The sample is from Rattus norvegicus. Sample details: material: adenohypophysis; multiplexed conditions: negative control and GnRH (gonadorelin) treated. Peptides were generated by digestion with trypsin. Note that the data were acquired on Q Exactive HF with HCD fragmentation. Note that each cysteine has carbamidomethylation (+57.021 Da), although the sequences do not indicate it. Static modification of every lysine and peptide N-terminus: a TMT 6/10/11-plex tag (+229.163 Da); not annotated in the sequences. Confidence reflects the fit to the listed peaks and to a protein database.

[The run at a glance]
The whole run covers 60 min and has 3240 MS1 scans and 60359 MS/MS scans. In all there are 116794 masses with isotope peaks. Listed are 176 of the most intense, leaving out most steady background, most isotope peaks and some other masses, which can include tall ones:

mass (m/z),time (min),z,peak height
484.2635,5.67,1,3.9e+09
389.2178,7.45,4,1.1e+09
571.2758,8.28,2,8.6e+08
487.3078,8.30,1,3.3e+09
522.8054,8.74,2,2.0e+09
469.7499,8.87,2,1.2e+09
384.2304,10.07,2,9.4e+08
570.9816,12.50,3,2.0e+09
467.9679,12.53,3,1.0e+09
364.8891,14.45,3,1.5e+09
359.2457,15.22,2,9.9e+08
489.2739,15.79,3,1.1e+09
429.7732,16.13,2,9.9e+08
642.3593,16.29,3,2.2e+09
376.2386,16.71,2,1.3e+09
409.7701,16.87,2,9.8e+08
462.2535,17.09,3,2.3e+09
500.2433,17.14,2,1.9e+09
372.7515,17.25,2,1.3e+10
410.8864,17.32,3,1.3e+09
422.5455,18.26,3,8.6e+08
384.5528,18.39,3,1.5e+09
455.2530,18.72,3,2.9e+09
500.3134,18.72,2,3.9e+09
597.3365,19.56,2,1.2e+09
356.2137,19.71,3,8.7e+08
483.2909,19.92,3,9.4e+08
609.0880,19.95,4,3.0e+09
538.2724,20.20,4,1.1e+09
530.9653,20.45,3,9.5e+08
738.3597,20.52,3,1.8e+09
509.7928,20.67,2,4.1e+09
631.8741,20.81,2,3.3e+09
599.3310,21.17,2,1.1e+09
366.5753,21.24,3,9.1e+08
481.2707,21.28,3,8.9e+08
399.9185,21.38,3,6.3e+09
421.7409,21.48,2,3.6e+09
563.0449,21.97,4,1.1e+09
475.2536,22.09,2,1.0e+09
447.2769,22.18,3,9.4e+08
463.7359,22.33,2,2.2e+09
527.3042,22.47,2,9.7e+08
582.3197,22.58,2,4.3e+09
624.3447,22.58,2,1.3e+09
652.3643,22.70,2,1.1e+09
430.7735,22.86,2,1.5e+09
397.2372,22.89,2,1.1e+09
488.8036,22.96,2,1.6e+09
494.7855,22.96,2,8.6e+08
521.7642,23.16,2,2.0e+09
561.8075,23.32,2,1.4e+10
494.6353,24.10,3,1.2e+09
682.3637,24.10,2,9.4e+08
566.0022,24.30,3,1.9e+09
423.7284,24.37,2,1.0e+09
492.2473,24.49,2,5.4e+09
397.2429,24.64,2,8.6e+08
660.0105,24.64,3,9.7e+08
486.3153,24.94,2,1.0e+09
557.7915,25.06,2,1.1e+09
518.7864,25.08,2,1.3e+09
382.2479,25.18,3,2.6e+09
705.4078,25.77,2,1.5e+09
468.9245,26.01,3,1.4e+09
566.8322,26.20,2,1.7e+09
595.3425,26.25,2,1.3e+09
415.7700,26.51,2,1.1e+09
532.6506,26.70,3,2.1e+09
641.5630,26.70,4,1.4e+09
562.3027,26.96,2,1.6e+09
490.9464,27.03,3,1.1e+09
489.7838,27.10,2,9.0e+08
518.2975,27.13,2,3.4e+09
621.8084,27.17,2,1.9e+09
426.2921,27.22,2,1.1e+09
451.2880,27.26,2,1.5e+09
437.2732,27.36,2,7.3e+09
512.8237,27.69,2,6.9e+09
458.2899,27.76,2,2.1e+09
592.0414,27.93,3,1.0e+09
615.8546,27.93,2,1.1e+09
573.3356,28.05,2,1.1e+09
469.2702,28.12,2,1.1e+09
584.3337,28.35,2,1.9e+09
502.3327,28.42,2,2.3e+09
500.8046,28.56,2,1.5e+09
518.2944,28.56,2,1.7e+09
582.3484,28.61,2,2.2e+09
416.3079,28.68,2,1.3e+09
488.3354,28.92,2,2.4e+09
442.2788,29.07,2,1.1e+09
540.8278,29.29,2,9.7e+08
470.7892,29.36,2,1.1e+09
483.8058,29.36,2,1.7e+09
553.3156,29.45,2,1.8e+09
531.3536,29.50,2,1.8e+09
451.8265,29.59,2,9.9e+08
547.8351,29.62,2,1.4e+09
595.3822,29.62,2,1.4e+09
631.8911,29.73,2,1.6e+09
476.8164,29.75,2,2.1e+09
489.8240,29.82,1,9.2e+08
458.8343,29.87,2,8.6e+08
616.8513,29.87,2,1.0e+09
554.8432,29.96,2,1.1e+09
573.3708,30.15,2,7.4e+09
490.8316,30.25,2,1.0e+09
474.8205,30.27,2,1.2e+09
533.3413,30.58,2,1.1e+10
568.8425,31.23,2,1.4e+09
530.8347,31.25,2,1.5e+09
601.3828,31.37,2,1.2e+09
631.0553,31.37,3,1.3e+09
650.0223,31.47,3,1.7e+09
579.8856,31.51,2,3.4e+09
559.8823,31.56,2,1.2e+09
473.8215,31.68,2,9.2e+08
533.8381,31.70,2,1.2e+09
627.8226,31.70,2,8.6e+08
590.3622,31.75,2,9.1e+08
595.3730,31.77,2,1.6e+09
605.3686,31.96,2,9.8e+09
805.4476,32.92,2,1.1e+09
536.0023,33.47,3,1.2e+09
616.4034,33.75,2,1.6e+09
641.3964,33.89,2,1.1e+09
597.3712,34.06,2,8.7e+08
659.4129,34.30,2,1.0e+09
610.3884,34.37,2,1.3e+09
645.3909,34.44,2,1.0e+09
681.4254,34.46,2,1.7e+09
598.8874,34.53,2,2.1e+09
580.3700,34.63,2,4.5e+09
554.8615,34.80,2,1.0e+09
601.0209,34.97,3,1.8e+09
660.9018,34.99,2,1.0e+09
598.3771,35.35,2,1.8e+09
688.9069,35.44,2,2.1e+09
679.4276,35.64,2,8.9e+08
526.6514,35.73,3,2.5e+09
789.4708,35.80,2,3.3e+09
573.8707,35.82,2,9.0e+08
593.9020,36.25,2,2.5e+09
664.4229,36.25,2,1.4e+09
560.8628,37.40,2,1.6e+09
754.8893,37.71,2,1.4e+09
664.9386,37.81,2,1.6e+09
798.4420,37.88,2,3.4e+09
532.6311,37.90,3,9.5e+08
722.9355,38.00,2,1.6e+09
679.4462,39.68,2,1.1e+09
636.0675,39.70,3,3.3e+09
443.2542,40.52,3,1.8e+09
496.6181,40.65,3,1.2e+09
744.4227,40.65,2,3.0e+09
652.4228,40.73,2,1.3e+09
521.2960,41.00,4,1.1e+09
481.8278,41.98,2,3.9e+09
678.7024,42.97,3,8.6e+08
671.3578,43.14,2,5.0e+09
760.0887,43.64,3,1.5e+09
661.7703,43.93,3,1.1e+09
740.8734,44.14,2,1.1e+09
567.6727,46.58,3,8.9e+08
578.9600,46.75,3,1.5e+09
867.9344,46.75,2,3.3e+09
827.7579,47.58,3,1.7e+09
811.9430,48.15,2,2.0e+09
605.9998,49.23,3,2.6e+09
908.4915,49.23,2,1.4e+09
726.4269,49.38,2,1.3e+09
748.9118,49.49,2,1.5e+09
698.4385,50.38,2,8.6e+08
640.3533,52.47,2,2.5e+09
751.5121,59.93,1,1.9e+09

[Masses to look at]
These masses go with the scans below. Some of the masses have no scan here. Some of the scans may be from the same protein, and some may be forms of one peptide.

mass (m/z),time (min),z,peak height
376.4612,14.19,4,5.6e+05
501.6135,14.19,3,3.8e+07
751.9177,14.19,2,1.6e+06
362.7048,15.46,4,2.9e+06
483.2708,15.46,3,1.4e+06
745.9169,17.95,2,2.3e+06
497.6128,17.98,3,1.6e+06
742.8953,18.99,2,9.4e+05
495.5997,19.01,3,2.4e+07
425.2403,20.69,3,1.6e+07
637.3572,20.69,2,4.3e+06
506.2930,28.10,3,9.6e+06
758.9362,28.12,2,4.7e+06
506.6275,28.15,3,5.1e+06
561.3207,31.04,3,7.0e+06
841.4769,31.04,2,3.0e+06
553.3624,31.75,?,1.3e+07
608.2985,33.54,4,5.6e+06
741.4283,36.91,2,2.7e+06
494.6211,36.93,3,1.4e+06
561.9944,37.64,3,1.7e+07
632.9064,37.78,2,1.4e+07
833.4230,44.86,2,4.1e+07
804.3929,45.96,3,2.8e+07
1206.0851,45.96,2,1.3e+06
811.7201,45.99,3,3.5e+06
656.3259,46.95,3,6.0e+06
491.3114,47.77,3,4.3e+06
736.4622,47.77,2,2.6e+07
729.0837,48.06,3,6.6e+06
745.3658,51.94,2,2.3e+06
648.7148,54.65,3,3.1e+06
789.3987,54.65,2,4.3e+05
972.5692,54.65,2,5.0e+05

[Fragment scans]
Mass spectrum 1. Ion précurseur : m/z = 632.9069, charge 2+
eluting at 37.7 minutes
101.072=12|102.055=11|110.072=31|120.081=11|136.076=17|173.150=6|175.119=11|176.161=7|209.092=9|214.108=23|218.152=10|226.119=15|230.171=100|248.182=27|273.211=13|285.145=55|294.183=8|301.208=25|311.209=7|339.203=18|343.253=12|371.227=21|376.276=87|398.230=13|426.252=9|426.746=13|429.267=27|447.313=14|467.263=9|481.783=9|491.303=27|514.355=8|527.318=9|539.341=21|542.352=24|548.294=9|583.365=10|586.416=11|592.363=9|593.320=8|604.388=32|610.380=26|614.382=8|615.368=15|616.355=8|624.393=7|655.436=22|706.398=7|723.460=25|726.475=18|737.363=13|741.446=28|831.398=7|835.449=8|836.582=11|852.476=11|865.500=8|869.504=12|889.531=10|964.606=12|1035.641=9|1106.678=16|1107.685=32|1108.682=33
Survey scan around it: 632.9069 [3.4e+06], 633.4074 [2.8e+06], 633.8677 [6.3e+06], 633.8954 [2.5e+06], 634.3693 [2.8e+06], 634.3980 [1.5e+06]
Interpretation: AQILAYK
Confidence in the match: 0.99
From: SWI/SNF related, matrix associated, actin dependent regulator of chromatin, subfamily a, member 2 (Smarca2, E9PTG1)
Assigned peaks: 101.072 immonium Q | 136.076 immonium Y | 230.171 cleaved tag | 273.211 a1 | 301.208 b1 | 376.276 y1 | 429.267 b2 | 514.355 a3 | 539.341 y2 | 542.352 b3 | 610.380 y3 | 624.393 prec-NH3(2+) | 655.436 b4 | 723.460 y4 | 726.475 b5 | 889.531 b6 | 964.606 y6

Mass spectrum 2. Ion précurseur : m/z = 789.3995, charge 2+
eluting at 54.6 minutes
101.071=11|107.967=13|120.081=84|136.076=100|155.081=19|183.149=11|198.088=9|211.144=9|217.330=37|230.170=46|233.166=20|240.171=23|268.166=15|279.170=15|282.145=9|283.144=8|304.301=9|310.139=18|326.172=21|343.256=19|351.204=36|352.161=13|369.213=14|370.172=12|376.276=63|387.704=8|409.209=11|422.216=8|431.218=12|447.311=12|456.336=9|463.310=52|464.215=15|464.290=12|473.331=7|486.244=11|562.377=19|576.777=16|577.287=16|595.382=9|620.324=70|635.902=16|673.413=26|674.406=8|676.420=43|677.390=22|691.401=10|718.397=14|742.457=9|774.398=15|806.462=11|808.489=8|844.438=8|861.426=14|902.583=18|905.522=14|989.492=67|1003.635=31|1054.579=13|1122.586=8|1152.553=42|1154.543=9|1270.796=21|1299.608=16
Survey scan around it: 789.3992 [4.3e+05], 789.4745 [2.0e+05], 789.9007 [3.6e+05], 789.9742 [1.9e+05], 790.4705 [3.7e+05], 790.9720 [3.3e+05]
Interpretation: FNEPGSQYFIF
Confidence in the match: 0.98
From: SWI/SNF related, matrix associated, actin dependent regulator of chromatin, subfamily a, member 2 (Smarca2, E9PTG1)
Assigned peaks: 101.071 immonium Q | 120.081 immonium F | 136.076 immonium Y | 230.170 cleaved tag | 279.170 y2 | 370.172 int. PGSQ | 620.324 b3 | 774.398 b5 | 861.426 b6 | 989.492 b7 | 1152.553 b8

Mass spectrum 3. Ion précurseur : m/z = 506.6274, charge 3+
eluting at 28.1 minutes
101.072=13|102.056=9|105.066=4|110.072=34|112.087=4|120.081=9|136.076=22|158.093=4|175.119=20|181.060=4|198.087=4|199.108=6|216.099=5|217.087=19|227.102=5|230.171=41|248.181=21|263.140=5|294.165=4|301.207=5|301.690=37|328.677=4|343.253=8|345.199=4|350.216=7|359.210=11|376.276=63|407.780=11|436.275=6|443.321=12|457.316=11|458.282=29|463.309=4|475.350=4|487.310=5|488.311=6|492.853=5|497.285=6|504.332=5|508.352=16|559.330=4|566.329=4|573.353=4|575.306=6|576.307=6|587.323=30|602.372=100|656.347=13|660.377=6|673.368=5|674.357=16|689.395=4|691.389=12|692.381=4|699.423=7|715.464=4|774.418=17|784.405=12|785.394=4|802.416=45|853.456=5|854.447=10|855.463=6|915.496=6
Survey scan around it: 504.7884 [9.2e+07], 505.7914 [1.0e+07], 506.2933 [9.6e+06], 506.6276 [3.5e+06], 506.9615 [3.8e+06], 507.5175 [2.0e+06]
Interpretation: EVESQLPEK isolated at M+1
Confidence in the match: 0.99
From: SWI/SNF related, matrix associated, actin dependent regulator of chromatin, subfamily a, member 2 (Smarca2, E9PTG1)
Assigned peaks: 101.072 immonium Q | 102.056 immonium E | 198.087 int. SQ-H2O | 199.108 int. PE-CO | 216.099 int. SQ | 227.102 int. PE | 230.171 cleaved tag | 301.690 y3(2+) | 359.210 b1 | 376.276 y1 | 458.282 b2 | 487.310 y2-H2O | 559.330 a3 | 587.323 b3 | 602.372 y3 | 656.347 b4-H2O | 674.357 b4 | 774.418 a5 | 784.405 b5-H2O | 785.394 b5-NH3 | 802.416 b5 | 915.496 b6

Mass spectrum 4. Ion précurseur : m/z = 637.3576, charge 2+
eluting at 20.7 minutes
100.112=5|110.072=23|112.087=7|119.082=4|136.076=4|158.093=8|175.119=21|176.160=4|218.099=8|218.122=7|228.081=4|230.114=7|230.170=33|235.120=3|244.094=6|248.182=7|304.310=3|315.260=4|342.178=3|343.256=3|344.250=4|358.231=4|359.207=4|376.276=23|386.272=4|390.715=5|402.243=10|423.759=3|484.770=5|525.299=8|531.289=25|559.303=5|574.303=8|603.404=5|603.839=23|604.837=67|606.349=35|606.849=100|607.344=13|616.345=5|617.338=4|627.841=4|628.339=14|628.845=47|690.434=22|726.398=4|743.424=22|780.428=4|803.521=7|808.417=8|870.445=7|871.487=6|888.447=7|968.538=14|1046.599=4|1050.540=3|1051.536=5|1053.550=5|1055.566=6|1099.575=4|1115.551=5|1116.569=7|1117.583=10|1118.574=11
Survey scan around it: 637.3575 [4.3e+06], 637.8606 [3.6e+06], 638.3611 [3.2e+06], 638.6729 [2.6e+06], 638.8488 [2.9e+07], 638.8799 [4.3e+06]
Interpretation: RLEDELGGR
Confidence in the match: 0.95
From: Vacuolar protein sorting-associated protein 16 homolog (Vps16, A6HQ90)
Assigned peaks: 112.087 immonium R-NH3 | 158.093 y1-NH3 | 175.119 y1 | 230.170 cleaved tag | 386.272 b1 | 402.243 y4 | 484.770 b6-NH3(2+) | 531.289 y5 | 628.845 prec-NH3(2+) | 726.398 b4-NH3 | 743.424 b4 | 888.447 y8 | 968.538 b6-NH3

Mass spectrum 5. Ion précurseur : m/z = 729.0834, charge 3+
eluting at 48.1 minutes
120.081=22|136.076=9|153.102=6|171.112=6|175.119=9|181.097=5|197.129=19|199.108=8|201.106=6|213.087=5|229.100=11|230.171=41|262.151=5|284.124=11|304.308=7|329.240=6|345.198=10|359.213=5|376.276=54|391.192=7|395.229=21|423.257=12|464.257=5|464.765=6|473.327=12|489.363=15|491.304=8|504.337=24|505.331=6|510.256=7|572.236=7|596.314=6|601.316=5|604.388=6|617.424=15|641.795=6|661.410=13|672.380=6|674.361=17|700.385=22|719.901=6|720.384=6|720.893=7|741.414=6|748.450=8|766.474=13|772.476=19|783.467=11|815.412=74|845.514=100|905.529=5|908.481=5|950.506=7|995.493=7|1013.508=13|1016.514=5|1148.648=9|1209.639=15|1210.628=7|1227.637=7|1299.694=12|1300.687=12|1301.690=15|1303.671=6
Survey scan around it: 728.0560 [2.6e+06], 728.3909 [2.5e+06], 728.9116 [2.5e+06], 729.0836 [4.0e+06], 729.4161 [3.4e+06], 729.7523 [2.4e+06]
Interpretation: ENAGVDPTLTIPMIQK
Confidence in the match: 0.99
From: G-patch domain and KOW motifs-containing protein (Gpkow, G3V8Z3)
Assigned peaks: 171.112 int. PT-CO | 181.097 int. PT-H2O | 199.108 int. PT | 201.106 int. PM-CO | 213.087 int. DP | 229.100 int. PM | 230.171 cleaved tag | 359.213 b1 | 376.276 y1 | 423.257 y5(2+) | 504.337 y2 | 601.316 b4 | 617.424 y3 | 700.385 b5 | 748.450 y4 | 815.412 b6 | 845.514 y5 | 995.493 b8-H2O | 1013.508 b8 | 1209.639 b10-H2O | 1210.628 b10-NH3 | 1227.637 b10

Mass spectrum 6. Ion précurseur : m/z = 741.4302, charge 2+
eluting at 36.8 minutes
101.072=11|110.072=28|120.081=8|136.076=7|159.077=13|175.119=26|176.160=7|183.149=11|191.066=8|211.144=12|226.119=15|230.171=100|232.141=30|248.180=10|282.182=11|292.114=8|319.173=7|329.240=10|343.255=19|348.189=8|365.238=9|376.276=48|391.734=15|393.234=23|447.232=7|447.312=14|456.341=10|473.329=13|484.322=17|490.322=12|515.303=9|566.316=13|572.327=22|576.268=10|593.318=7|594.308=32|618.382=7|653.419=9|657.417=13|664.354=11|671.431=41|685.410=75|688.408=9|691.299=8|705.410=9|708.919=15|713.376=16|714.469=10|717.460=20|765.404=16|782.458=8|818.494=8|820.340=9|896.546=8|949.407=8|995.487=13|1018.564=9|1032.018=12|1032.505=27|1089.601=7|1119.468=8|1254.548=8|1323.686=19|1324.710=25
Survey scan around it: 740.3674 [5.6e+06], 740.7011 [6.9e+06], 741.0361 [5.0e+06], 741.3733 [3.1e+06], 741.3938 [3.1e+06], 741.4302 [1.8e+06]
Interpretation: YAEATPMLK
Confidence in the match: 0.99
From: Fam49b protein (Cyrib, B2GUZ9)
Assigned peaks: 136.076 immonium Y | 230.171 cleaved tag | 365.238 a1 | 376.276 y1 | 393.234 b1 | 593.318 b3 | 664.354 b4 | 717.460 y4 | 765.404 b5 | 818.494 y5 | 1018.564 y7 | 1089.601 y8

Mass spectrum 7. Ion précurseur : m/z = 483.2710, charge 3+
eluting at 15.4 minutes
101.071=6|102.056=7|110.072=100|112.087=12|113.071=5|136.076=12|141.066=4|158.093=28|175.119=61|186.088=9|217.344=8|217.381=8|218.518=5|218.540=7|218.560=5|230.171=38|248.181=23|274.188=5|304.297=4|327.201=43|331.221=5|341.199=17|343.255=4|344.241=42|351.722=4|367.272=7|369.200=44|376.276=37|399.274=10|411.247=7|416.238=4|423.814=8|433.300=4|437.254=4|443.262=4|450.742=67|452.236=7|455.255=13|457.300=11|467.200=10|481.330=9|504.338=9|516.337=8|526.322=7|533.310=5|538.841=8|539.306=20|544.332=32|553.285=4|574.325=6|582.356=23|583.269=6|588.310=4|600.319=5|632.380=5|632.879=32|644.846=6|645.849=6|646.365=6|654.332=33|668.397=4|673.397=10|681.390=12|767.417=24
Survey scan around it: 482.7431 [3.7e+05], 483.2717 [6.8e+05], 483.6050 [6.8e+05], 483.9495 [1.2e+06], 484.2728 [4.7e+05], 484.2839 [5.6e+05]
Interpretation: LNSHLDQHVR
Confidence in the match: 0.99
From: Zinc finger and SCAN domain containing 26 (Zscan26, A0ABK0L057)
Assigned peaks: 101.071 immonium Q | 110.072 immonium H | 112.087 immonium R-NH3 | 158.093 y1-NH3 | 175.119 y1 | 230.171 cleaved tag | 274.188 y2 | 341.199 b4(2+) | 343.255 b1 | 411.247 y3 | 455.255 b6(2+) | 457.300 b2 | 516.337 a3 | 526.322 b3-H2O | 539.306 y4 | 544.332 b3 | 553.285 y9(2+) | 654.332 y5 | 681.390 b4 | 767.417 y6

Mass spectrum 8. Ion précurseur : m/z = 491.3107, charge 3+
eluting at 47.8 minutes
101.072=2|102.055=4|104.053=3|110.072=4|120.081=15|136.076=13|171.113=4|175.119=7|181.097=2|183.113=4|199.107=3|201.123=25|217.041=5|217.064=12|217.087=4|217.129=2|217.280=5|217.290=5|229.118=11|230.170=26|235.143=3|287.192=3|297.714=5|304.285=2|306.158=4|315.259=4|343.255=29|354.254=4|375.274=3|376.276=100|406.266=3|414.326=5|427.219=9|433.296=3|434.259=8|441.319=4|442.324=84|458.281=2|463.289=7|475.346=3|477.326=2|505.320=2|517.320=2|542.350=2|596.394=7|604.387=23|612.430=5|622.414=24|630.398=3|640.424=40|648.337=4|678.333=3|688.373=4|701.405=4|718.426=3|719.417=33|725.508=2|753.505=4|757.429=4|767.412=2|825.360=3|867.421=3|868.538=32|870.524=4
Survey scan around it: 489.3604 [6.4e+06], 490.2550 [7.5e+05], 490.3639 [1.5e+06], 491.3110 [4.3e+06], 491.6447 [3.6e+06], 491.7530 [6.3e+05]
Interpretation: LVPTLDLDK
Confidence in the match: 0.99
From: Ubiquitin-like modifier-activating enzyme ATG7 (Atg7, Q641Y5)
Assigned peaks: 171.113 int. PT-CO | 181.097 int. PT-H2O | 199.107 int. PT | 201.123 int. LD-CO | 229.118 int. LD | 230.170 cleaved tag | 315.259 a1 | 343.255 b1 | 376.276 y1 | 414.326 a2 | 427.219 int. PTLD | 442.324 b2 | 604.387 y3 | 612.430 a4 | 622.414 b4-H2O | 640.424 b4 | 701.405 y4-H2O | 719.417 y4 | 753.505 b5 | 868.538 b6

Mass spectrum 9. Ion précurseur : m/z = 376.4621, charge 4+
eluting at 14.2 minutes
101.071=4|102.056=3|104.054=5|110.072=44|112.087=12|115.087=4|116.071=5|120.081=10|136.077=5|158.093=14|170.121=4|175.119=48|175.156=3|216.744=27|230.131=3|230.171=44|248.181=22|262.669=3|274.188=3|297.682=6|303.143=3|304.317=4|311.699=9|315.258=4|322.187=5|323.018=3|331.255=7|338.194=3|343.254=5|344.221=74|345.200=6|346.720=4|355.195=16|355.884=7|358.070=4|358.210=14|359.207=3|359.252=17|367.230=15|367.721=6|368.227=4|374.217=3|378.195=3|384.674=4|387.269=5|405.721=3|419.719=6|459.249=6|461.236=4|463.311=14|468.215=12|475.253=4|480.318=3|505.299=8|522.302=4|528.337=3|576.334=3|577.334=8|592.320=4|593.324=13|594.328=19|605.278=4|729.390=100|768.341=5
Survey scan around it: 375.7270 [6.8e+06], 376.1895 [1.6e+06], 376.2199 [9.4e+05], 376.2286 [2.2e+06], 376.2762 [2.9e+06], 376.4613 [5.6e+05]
Interpretation: HLNDETTSK
Confidence in the match: 0.98
From: Fam49b protein (Cyrib, B2GUZ9)
Assigned peaks: 102.056 immonium E | 110.072 immonium H | 230.171 cleaved tag | 297.682 b3(2+) | 355.195 b4(2+) | 359.252 y1-NH3 | 367.230 b1 | 419.719 b5(2+) | 461.236 b6-H2O(2+) | 463.311 y2 | 480.318 b2 | 577.334 b3-NH3

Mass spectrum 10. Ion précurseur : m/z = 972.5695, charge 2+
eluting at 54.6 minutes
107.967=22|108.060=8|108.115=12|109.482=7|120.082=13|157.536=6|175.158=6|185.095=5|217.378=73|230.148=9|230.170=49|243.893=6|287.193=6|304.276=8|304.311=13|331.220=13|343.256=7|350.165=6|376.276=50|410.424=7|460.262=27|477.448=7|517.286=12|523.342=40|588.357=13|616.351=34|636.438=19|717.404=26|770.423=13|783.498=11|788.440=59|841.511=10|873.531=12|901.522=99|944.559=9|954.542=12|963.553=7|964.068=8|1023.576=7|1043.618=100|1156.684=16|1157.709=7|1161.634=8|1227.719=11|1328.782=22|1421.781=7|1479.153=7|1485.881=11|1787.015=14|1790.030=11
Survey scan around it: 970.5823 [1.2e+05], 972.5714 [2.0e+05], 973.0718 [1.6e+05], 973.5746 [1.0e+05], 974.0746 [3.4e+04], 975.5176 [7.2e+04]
Interpretation: TEGVTALPYFLFK
Confidence in the match: 0.99
From: Ubiquitin-like modifier-activating enzyme ATG7 (Atg7, Q641Y5)
Assigned peaks: 120.082 immonium F | 230.170 cleaved tag | 331.220 b1 | 376.276 y1 | 460.262 b2 | 517.286 b3 | 523.342 y2 | 588.357 a4 | 616.351 b4 | 636.438 y3 | 717.404 b5 | 770.423 b6-H2O | 783.498 y4 | 788.440 b6 | 873.531 a7 | 901.522 b7 | 963.553 prec-H2O(2+) | 964.068 prec-NH3(2+) | 1043.618 y6 | 1156.684 y7 | 1161.634 b9 | 1227.719 y8 | 1328.782 y9 | 1421.781 b11

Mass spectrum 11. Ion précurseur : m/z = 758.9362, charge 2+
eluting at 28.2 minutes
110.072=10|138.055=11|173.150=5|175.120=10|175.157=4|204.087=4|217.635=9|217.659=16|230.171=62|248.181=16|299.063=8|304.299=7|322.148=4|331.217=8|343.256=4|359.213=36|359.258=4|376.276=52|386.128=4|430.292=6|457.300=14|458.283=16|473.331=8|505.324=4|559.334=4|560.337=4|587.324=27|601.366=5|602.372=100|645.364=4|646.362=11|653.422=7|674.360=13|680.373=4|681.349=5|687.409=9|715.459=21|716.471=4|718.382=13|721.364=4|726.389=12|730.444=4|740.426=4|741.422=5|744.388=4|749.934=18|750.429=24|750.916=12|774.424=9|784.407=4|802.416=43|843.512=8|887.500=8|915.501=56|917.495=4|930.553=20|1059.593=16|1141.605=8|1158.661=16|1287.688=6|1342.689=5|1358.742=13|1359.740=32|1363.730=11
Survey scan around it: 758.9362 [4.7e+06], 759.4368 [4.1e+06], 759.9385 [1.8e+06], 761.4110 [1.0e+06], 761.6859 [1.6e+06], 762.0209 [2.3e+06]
Interpretation: EVESQLPEK
Confidence in the match: 0.99
From: SWI/SNF related, matrix associated, actin dependent regulator of chromatin, subfamily a, member 2 (Smarca2, E9PTG1)
Assigned peaks: 230.171 cleaved tag | 331.217 a1 | 359.213 b1 | 376.276 y1 | 430.292 a2 | 458.283 b2 | 505.324 y2 | 559.334 a3 | 587.324 b3 | 602.372 y3 | 646.362 a4 | 674.360 b4 | 715.459 y4 | 749.934 prec-H2O(2+) | 750.429 prec-NH3(2+) | 774.424 a5 | 784.407 b5-H2O | 802.416 b5 | 843.512 y5 | 915.501 b6 | 930.553 y6 | 1059.593 y7 | 1141.605 b8 | 1158.661 y8

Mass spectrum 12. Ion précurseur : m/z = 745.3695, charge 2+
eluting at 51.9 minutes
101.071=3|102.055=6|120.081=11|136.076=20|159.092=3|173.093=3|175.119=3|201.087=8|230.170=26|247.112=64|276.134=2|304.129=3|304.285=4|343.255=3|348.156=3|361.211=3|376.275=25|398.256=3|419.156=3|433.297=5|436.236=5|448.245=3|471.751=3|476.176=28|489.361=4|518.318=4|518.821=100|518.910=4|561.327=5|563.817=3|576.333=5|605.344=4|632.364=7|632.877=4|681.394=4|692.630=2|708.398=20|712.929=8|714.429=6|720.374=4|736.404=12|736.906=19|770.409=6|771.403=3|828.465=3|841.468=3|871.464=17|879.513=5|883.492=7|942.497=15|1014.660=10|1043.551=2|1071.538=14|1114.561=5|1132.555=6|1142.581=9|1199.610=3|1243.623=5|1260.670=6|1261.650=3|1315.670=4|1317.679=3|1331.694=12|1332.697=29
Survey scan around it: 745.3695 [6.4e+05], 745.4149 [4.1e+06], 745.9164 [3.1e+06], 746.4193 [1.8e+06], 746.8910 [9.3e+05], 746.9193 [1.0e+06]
Interpretation: MSLFYAEATPM
Confidence in the match: 0.99
From: Fam49b protein (Cyrib, B2GUZ9)
Assigned peaks: 102.055 immonium E | 120.081 immonium F | 136.076 immonium Y | 230.170 cleaved tag | 247.112 y2 | 348.156 y3 | 361.211 b1 | 448.245 b2 | 561.327 b3 | 708.398 b4 | 871.464 b5 | 942.497 b6 | 1043.551 a7 | 1071.538 b7 | 1142.581 b8 | 1243.623 b9

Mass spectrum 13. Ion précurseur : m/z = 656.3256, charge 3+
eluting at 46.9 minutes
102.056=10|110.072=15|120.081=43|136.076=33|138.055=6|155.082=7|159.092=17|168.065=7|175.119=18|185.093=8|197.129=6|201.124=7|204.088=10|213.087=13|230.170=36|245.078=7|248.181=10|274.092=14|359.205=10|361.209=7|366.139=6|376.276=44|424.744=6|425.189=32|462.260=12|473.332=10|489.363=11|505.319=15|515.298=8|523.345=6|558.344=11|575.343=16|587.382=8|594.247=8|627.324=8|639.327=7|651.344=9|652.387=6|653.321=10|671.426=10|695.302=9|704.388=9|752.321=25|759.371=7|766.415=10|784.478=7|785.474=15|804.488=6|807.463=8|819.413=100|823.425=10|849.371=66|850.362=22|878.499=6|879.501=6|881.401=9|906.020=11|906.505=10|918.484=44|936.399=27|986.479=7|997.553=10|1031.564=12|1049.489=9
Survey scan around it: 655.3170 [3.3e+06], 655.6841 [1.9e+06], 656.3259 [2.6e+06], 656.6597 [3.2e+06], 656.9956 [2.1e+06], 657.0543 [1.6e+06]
Interpretation: MTIEDVLSPGTCVCR
Confidence in the match: 0.99
From: G-patch domain and KOW motifs-containing protein (Gpkow, G3V8Z3)
Assigned peaks: 102.056 immonium E | 155.082 int. PG | 175.119 y1 | 185.093 int. SP | 201.124 int. LS | 230.170 cleaved tag | 245.078 int. ED | 361.209 b1 | 425.189 y7(2+) | 462.260 b2 | 575.343 b3 | 594.247 y4 | 695.302 y5 | 704.388 b4 | 752.321 y6 | 819.413 b5 | 849.371 y7 | 918.484 b6 | 936.399 y8 | 1031.564 b7 | 1049.489 y9

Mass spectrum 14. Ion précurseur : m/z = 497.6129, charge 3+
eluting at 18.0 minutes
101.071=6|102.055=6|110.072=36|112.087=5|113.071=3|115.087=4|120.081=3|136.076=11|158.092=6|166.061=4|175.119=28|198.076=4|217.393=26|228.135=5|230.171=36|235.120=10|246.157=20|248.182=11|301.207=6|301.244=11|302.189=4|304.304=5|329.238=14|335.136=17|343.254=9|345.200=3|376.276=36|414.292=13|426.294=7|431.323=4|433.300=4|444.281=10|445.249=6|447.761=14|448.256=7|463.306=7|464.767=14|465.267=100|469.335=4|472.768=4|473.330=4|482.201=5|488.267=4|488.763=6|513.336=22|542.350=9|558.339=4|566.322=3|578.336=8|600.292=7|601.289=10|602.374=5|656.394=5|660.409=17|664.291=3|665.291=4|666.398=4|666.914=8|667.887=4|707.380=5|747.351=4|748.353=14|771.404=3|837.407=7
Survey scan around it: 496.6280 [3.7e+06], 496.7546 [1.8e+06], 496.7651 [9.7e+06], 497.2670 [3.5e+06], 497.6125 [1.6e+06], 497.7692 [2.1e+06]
Interpretation: ALQNQEDSK
Confidence in the match: 0.90
From: G-patch domain and KOW motifs-containing protein (Gpkow, G3V8Z3)
Assigned peaks: 101.071 immonium Q | 102.055 immonium E | 230.171 cleaved tag | 301.207 b1 | 376.276 y1 | 414.292 b2 | 463.306 y2 | 542.350 b3 | 578.336 y3 | 656.394 b4 | 707.380 y4

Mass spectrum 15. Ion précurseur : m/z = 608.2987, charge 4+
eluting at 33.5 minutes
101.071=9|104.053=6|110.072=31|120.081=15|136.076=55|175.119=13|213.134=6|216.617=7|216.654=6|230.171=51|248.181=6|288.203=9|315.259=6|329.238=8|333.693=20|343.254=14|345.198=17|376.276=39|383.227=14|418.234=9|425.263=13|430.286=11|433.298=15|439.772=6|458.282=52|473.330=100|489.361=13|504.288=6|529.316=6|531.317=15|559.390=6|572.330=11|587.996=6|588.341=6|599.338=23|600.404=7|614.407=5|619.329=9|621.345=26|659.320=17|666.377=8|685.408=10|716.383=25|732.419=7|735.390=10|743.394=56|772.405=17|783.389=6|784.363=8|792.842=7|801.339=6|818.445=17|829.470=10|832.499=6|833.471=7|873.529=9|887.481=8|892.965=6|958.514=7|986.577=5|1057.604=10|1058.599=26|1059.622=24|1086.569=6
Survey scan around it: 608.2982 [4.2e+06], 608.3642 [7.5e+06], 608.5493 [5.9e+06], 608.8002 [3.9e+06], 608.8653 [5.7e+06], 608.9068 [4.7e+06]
Interpretation: DLYNQDDNHQELGSFHIR
Confidence in the match: 0.99
From: Vacuolar protein sorting-associated protein 16 homolog (Vps16, A6HQ90)
Assigned peaks: 101.071 immonium Q | 110.072 immonium H | 120.081 immonium F | 136.076 immonium Y | 175.119 y1 | 213.134 y3(2+) | 230.171 cleaved tag | 288.203 y2 | 345.198 b1 | 425.263 y3 | 430.286 a2 | 458.282 b2 | 572.330 y4 | 621.345 b3 | 716.383 y6 | 735.390 b4 | 784.363 y13(2+) | 792.842 b11-NH3(2+) | 829.470 y7 | 958.514 y8 | 1086.569 y9

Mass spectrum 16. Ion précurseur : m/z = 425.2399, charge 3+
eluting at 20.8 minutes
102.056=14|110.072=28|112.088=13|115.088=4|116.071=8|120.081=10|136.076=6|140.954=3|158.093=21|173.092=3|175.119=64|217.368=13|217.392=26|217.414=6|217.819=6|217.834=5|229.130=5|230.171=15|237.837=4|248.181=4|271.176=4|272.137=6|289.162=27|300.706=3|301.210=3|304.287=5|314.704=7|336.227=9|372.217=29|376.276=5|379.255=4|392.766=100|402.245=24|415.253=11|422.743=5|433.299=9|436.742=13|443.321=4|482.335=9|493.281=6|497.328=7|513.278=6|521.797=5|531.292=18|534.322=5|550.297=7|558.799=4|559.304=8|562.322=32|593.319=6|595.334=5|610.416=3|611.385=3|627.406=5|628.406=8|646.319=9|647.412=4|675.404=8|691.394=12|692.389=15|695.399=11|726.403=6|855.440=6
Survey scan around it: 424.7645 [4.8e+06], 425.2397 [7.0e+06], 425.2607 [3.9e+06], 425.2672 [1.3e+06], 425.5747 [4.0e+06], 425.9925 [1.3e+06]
Same neutral mass as scan 4, at another charge and at about the same time. Shared peaks include scan 4's y1, y4 and y5.
Interpretation: RLEDELGGR
Confidence in the match: 0.99
From: Vacuolar protein sorting-associated protein 16 homolog (Vps16, A6HQ90)
Assigned peaks: 102.056 immonium E | 112.088 immonium R-NH3 | 158.093 y1-NH3 | 175.119 y1 | 230.171 cleaved tag | 272.137 y3-NH3 | 289.162 y3 | 314.704 b3(2+) | 372.217 b4(2+) | 402.245 y4 | 436.742 b5(2+) | 482.335 b2-NH3 | 493.281 b6(2+) | 513.278 y5-H2O | 521.797 b7(2+) | 531.292 y5 | 550.297 b8(2+) | 628.406 b3 | 646.319 y6 | 726.403 b4-NH3 | 855.440 b5-NH3

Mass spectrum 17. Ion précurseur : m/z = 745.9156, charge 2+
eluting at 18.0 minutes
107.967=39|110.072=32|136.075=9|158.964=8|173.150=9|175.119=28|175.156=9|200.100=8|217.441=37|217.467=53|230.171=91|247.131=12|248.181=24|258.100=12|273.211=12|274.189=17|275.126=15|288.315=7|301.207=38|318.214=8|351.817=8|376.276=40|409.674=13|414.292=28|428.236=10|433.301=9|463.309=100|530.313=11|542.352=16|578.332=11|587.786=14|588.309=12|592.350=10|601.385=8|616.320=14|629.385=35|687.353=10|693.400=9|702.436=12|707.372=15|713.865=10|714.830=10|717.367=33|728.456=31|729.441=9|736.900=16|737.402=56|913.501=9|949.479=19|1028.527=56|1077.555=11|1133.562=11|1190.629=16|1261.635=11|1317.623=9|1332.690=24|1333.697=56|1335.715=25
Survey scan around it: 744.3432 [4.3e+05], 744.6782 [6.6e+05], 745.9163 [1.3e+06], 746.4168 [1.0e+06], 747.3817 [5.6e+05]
The same neutral mass as scan 14, at another charge and at about the same time. The peaks in common include that scan's b1, b2, b3, y1, y2, y3 and y4.
Interpretation: ALQNQEDSK
Confidence in the match: 0.99
From: G-patch domain and KOW motifs-containing protein (Gpkow, G3V8Z3)
Assigned peaks: 230.171 cleaved tag | 273.211 a1 | 301.207 b1 | 376.276 y1 | 414.292 b2 | 463.309 y2 | 542.352 b3 | 578.332 y3 | 707.372 y4 | 736.900 prec-H2O(2+) | 737.402 prec-NH3(2+) | 913.501 b6 | 949.479 y6 | 1028.527 b7 | 1077.555 y7 | 1190.629 y8

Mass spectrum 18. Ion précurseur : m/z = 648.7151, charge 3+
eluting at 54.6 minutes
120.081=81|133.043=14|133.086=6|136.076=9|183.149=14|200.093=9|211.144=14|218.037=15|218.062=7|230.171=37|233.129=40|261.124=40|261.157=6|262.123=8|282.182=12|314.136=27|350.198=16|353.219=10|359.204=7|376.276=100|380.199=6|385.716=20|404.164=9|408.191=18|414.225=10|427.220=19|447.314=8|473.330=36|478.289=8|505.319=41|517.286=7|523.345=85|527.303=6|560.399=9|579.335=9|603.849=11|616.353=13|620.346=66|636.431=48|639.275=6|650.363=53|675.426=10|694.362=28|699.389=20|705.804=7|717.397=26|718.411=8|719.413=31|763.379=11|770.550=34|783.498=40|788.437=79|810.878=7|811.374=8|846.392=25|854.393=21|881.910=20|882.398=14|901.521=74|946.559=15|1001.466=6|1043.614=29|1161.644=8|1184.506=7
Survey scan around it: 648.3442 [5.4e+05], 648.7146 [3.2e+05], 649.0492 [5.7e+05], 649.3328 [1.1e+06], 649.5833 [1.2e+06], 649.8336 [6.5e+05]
Same neutral mass as scan 10, at another charge and at about the same time. Shared peaks include that scan's b6, b7, b9, y1, y2, y3, y4 and y6.
Interpretation: TEGVTALPYFLFK
Confidence in the match: 0.99
From: Ubiquitin-like modifier-activating enzyme ATG7 (Atg7, Q641Y5)
Assigned peaks: 120.081 immonium F | 136.076 immonium Y | 183.149 int. LP-CO | 211.144 int. LP | 230.171 cleaved tag | 233.129 int. PY-CO | 261.124 int. PY | 282.182 int. ALP | 376.276 y1 | 408.191 int. PYF | 517.286 b3 | 523.345 y2 | 616.353 b4 | 636.431 y3 | 699.389 b5-H2O | 717.397 b5 | 783.498 y4 | 788.437 b6 | 901.521 b7 | 946.559 y5 | 1043.614 y6 | 1161.644 b9

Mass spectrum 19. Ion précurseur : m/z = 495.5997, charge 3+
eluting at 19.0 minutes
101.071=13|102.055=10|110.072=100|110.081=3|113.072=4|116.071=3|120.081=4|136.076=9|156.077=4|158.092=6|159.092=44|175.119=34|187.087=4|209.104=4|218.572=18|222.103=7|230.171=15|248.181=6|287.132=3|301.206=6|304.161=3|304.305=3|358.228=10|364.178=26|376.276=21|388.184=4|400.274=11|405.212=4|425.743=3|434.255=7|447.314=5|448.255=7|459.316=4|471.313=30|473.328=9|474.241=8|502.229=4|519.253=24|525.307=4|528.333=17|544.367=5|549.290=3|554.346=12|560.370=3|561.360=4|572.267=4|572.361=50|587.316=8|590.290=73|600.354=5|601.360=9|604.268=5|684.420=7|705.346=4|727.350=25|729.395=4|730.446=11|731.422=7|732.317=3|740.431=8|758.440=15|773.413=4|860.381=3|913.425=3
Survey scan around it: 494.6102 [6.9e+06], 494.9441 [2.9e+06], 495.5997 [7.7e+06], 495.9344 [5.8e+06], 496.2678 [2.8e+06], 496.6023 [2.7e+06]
Interpretation: AVATWHANTER
Confidence in the match: 0.99
From: SWI/SNF related, matrix associated, actin dependent regulator of chromatin, subfamily a, member 2 (Smarca2, E9PTG1)
Assigned peaks: 102.055 immonium E | 110.072 immonium H | 158.092 y1-NH3 | 159.092 immonium W | 175.119 y1 | 209.104 int. HA | 230.171 cleaved tag | 287.132 y2-NH3 | 301.206 b1 | 304.161 y2 | 364.178 y6(2+) | 388.184 y3-NH3 | 400.274 b2 | 405.212 y3 | 448.255 b6(2+) | 471.313 b3 | 502.229 y4-NH3 | 519.253 y4 | 544.367 a4 | 554.346 b4-H2O | 572.361 b4 | 590.290 y5 | 727.350 y6 | 730.446 a5 | 740.431 b5-H2O | 758.440 b5 | 913.425 y7

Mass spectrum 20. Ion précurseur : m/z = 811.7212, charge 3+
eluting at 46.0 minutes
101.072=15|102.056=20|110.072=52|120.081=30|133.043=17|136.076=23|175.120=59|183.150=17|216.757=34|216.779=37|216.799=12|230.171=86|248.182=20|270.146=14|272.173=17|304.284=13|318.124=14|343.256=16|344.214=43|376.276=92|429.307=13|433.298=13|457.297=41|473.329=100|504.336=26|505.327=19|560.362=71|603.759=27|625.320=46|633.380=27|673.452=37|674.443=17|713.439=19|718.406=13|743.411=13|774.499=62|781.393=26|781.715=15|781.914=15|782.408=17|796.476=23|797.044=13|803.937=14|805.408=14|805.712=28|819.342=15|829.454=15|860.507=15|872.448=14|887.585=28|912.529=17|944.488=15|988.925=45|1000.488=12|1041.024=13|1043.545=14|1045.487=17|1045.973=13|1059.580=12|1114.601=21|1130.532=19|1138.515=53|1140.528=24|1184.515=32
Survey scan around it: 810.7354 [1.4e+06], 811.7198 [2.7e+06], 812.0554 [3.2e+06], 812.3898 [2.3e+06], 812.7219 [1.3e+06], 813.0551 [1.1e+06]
Interpretation: NLPIENTTDCLSTMASVCR + a sodium ion in place of a proton (+21.982 Da) (site open)
Confidence in the match: 0.30
From: Fam49b protein (Cyrib, B2GUZ9), if the peptide is right
Assigned peaks: 102.056 immonium E | 133.043 immonium C(cam) | 175.120 y1 | 230.171 cleaved tag | 318.124 y2-NH3 | 344.214 b1 | 429.307 a2 | 457.297 b2 | 796.476 b5 | 805.712 prec-H2O(3+) | 819.342 y14(2+) | 988.925 y17(2+) | 1045.487 y18(2+) | 1184.515 y10

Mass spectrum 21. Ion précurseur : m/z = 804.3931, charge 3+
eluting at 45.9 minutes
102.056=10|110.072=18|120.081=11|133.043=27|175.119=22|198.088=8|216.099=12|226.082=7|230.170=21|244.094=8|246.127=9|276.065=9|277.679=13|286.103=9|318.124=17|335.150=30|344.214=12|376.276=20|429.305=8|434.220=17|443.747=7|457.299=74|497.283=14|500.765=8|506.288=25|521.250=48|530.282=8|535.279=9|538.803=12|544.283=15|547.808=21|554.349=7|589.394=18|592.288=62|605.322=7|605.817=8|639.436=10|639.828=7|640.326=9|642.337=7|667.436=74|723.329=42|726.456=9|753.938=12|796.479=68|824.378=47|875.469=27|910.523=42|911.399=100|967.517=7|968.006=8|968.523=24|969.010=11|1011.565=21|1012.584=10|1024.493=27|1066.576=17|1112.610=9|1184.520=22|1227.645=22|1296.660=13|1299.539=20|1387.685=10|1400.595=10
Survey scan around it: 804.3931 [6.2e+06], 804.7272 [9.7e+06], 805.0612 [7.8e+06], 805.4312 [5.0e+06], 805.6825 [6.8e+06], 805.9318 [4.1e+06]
Interpretation: NLPIENTTDCLSTMASVCR
Confidence in the match: 0.99
From: Fam49b protein (Cyrib, B2GUZ9)
Assigned peaks: 102.056 immonium E | 133.043 immonium C(cam) | 175.119 y1 | 198.088 int. NT-H2O | 216.099 int. NT | 226.082 int. EN-H2O | 230.170 cleaved tag | 244.094 int. EN | 276.065 int. DC | 318.124 y2-NH3 | 335.150 y2 | 344.214 b1 | 429.305 a2 | 434.220 y3 | 457.299 b2 | 521.250 y4 | 554.349 b3 | 592.288 y5 | 639.436 a4 | 667.436 b4 | 723.329 y6 | 796.479 b5 | 824.378 y7 | 910.523 b6 | 911.399 y8 | 1011.565 b7 | 1024.493 y9 | 1112.610 b8 | 1184.520 y10 | 1227.645 b9 | 1299.539 y11 | 1387.685 b10 | 1400.595 y12

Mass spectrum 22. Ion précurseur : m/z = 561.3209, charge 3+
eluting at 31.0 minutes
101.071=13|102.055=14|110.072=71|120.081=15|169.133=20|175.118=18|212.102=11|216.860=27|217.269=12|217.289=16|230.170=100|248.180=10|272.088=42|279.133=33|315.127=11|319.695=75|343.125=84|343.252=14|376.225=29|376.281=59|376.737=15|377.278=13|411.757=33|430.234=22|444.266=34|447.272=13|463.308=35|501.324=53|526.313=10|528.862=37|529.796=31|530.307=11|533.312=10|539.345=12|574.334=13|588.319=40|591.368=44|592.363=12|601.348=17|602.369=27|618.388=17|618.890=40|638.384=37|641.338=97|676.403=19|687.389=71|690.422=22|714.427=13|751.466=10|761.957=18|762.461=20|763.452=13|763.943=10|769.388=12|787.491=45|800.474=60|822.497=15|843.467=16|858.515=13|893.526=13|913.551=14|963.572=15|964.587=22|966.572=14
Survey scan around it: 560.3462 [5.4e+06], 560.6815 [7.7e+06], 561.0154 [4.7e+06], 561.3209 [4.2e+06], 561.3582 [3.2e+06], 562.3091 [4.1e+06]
Interpretation: QTEVLLQPNPSAR
Confidence in the match: 0.99
From: Endophilin-B2 (Sh3glb2, Q5PPJ9)
Assigned peaks: 101.071 immonium Q | 102.055 immonium E | 175.118 y1 | 230.170 cleaved tag | 430.234 y4 | 588.319 b3 | 641.338 y6 | 687.389 b4 | 769.388 y7 | 800.474 b5 | 913.551 b6
Probable second peptide in the scan: SLAHLAAPVQSK [z=3] - 463.308 y2 | 501.324 b3 | 591.368 y3 | 638.384 b4 | 751.466 b5 | 787.491 y5 | 822.497 b6

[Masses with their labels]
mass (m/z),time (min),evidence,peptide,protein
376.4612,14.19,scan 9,HLNDETTSK,Cyrib
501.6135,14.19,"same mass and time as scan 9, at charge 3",HLNDETTSK,Cyrib
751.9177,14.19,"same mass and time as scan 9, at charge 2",HLNDETTSK,Cyrib
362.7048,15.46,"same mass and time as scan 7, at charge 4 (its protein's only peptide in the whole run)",LNSHLDQHVR,Zscan26 (rests on one peptide)
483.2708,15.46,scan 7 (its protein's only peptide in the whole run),LNSHLDQHVR,Zscan26 (rests on one peptide)
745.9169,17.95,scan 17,ALQNQEDSK,Gpkow
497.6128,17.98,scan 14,ALQNQEDSK,Gpkow
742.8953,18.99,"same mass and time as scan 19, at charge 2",AVATWHANTER,Smarca2
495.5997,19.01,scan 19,AVATWHANTER,Smarca2
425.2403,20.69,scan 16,RLEDELGGR,Vps16
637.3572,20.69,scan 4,RLEDELGGR,Vps16
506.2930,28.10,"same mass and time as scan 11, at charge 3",EVESQLPEK,Smarca2
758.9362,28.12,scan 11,EVESQLPEK,Smarca2
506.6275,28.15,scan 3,EVESQLPEK isolated at M+1,Smarca2
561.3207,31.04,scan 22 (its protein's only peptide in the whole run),QTEVLLQPNPSAR,Sh3glb2 (rests on one peptide)
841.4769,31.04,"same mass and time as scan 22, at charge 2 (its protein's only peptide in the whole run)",QTEVLLQPNPSAR,Sh3glb2 (rests on one peptide)
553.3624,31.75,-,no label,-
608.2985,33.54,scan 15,DLYNQDDNHQELGSFHIR,Vps16
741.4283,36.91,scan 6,YAEATPMLK,Cyrib
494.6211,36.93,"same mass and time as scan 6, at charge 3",YAEATPMLK,Cyrib
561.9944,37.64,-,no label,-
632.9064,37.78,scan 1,AQILAYK,Smarca2
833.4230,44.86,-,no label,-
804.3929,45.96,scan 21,NLPIENTTDCLSTMASVCR,Cyrib
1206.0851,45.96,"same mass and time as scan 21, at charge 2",NLPIENTTDCLSTMASVCR,Cyrib
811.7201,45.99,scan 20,"NLPIENTTDCLSTMASVCR and a sodium ion in place of a proton (+21.982 Da), position not fixed by the fragments (only a guess)","Cyrib, if the peptide is right"
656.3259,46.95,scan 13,MTIEDVLSPGTCVCR,Gpkow
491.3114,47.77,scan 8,LVPTLDLDK,Atg7
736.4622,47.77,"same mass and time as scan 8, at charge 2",LVPTLDLDK,Atg7
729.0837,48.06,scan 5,ENAGVDPTLTIPMIQK,Gpkow
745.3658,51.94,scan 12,MSLFYAEATPM,Cyrib
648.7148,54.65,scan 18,TEGVTALPYFLFK,Atg7
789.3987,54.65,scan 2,FNEPGSQYFIF,Smarca2
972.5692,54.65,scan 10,TEGVTALPYFLFK,Atg7

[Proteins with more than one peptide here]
- Scans 1, 2, 3, 11 and 19: 4 peptides of SWI/SNF related, matrix associated, actin dependent regulator of chromatin, subfamily a, member 2 (Smarca2, E9PTG1). These scans cover residues 184-190, 486-496, 960-968 and 1119-1129 of its 1597 residues.
- Scans 4, 15 and 16: 2 peptides of Vacuolar protein sorting-associated protein 16 homolog (Vps16, A6HQ90). These scans cover residues 618-635 and 682-690 of its 839 residues.
- Scans 5, 13, 14 and 17: 3 peptides of G-patch domain and KOW motifs-containing protein (Gpkow, G3V8Z3). These scans cover residues 119-134, 326-334 and 392-406 of its 487 residues.
- Scans 6, 9, 12 and 21: 4 peptides of Fam49b protein (Cyrib, B2GUZ9). These scans cover residues 187-199, 214-232 and 309-317 of its 324 residues. Scan 20 may belong here too.
- Scans 8, 10 and 18: 2 peptides of Ubiquitin-like modifier-activating enzyme ATG7 (Atg7, Q641Y5). These scans cover residues 186-198 and 340-348 of its 698 residues.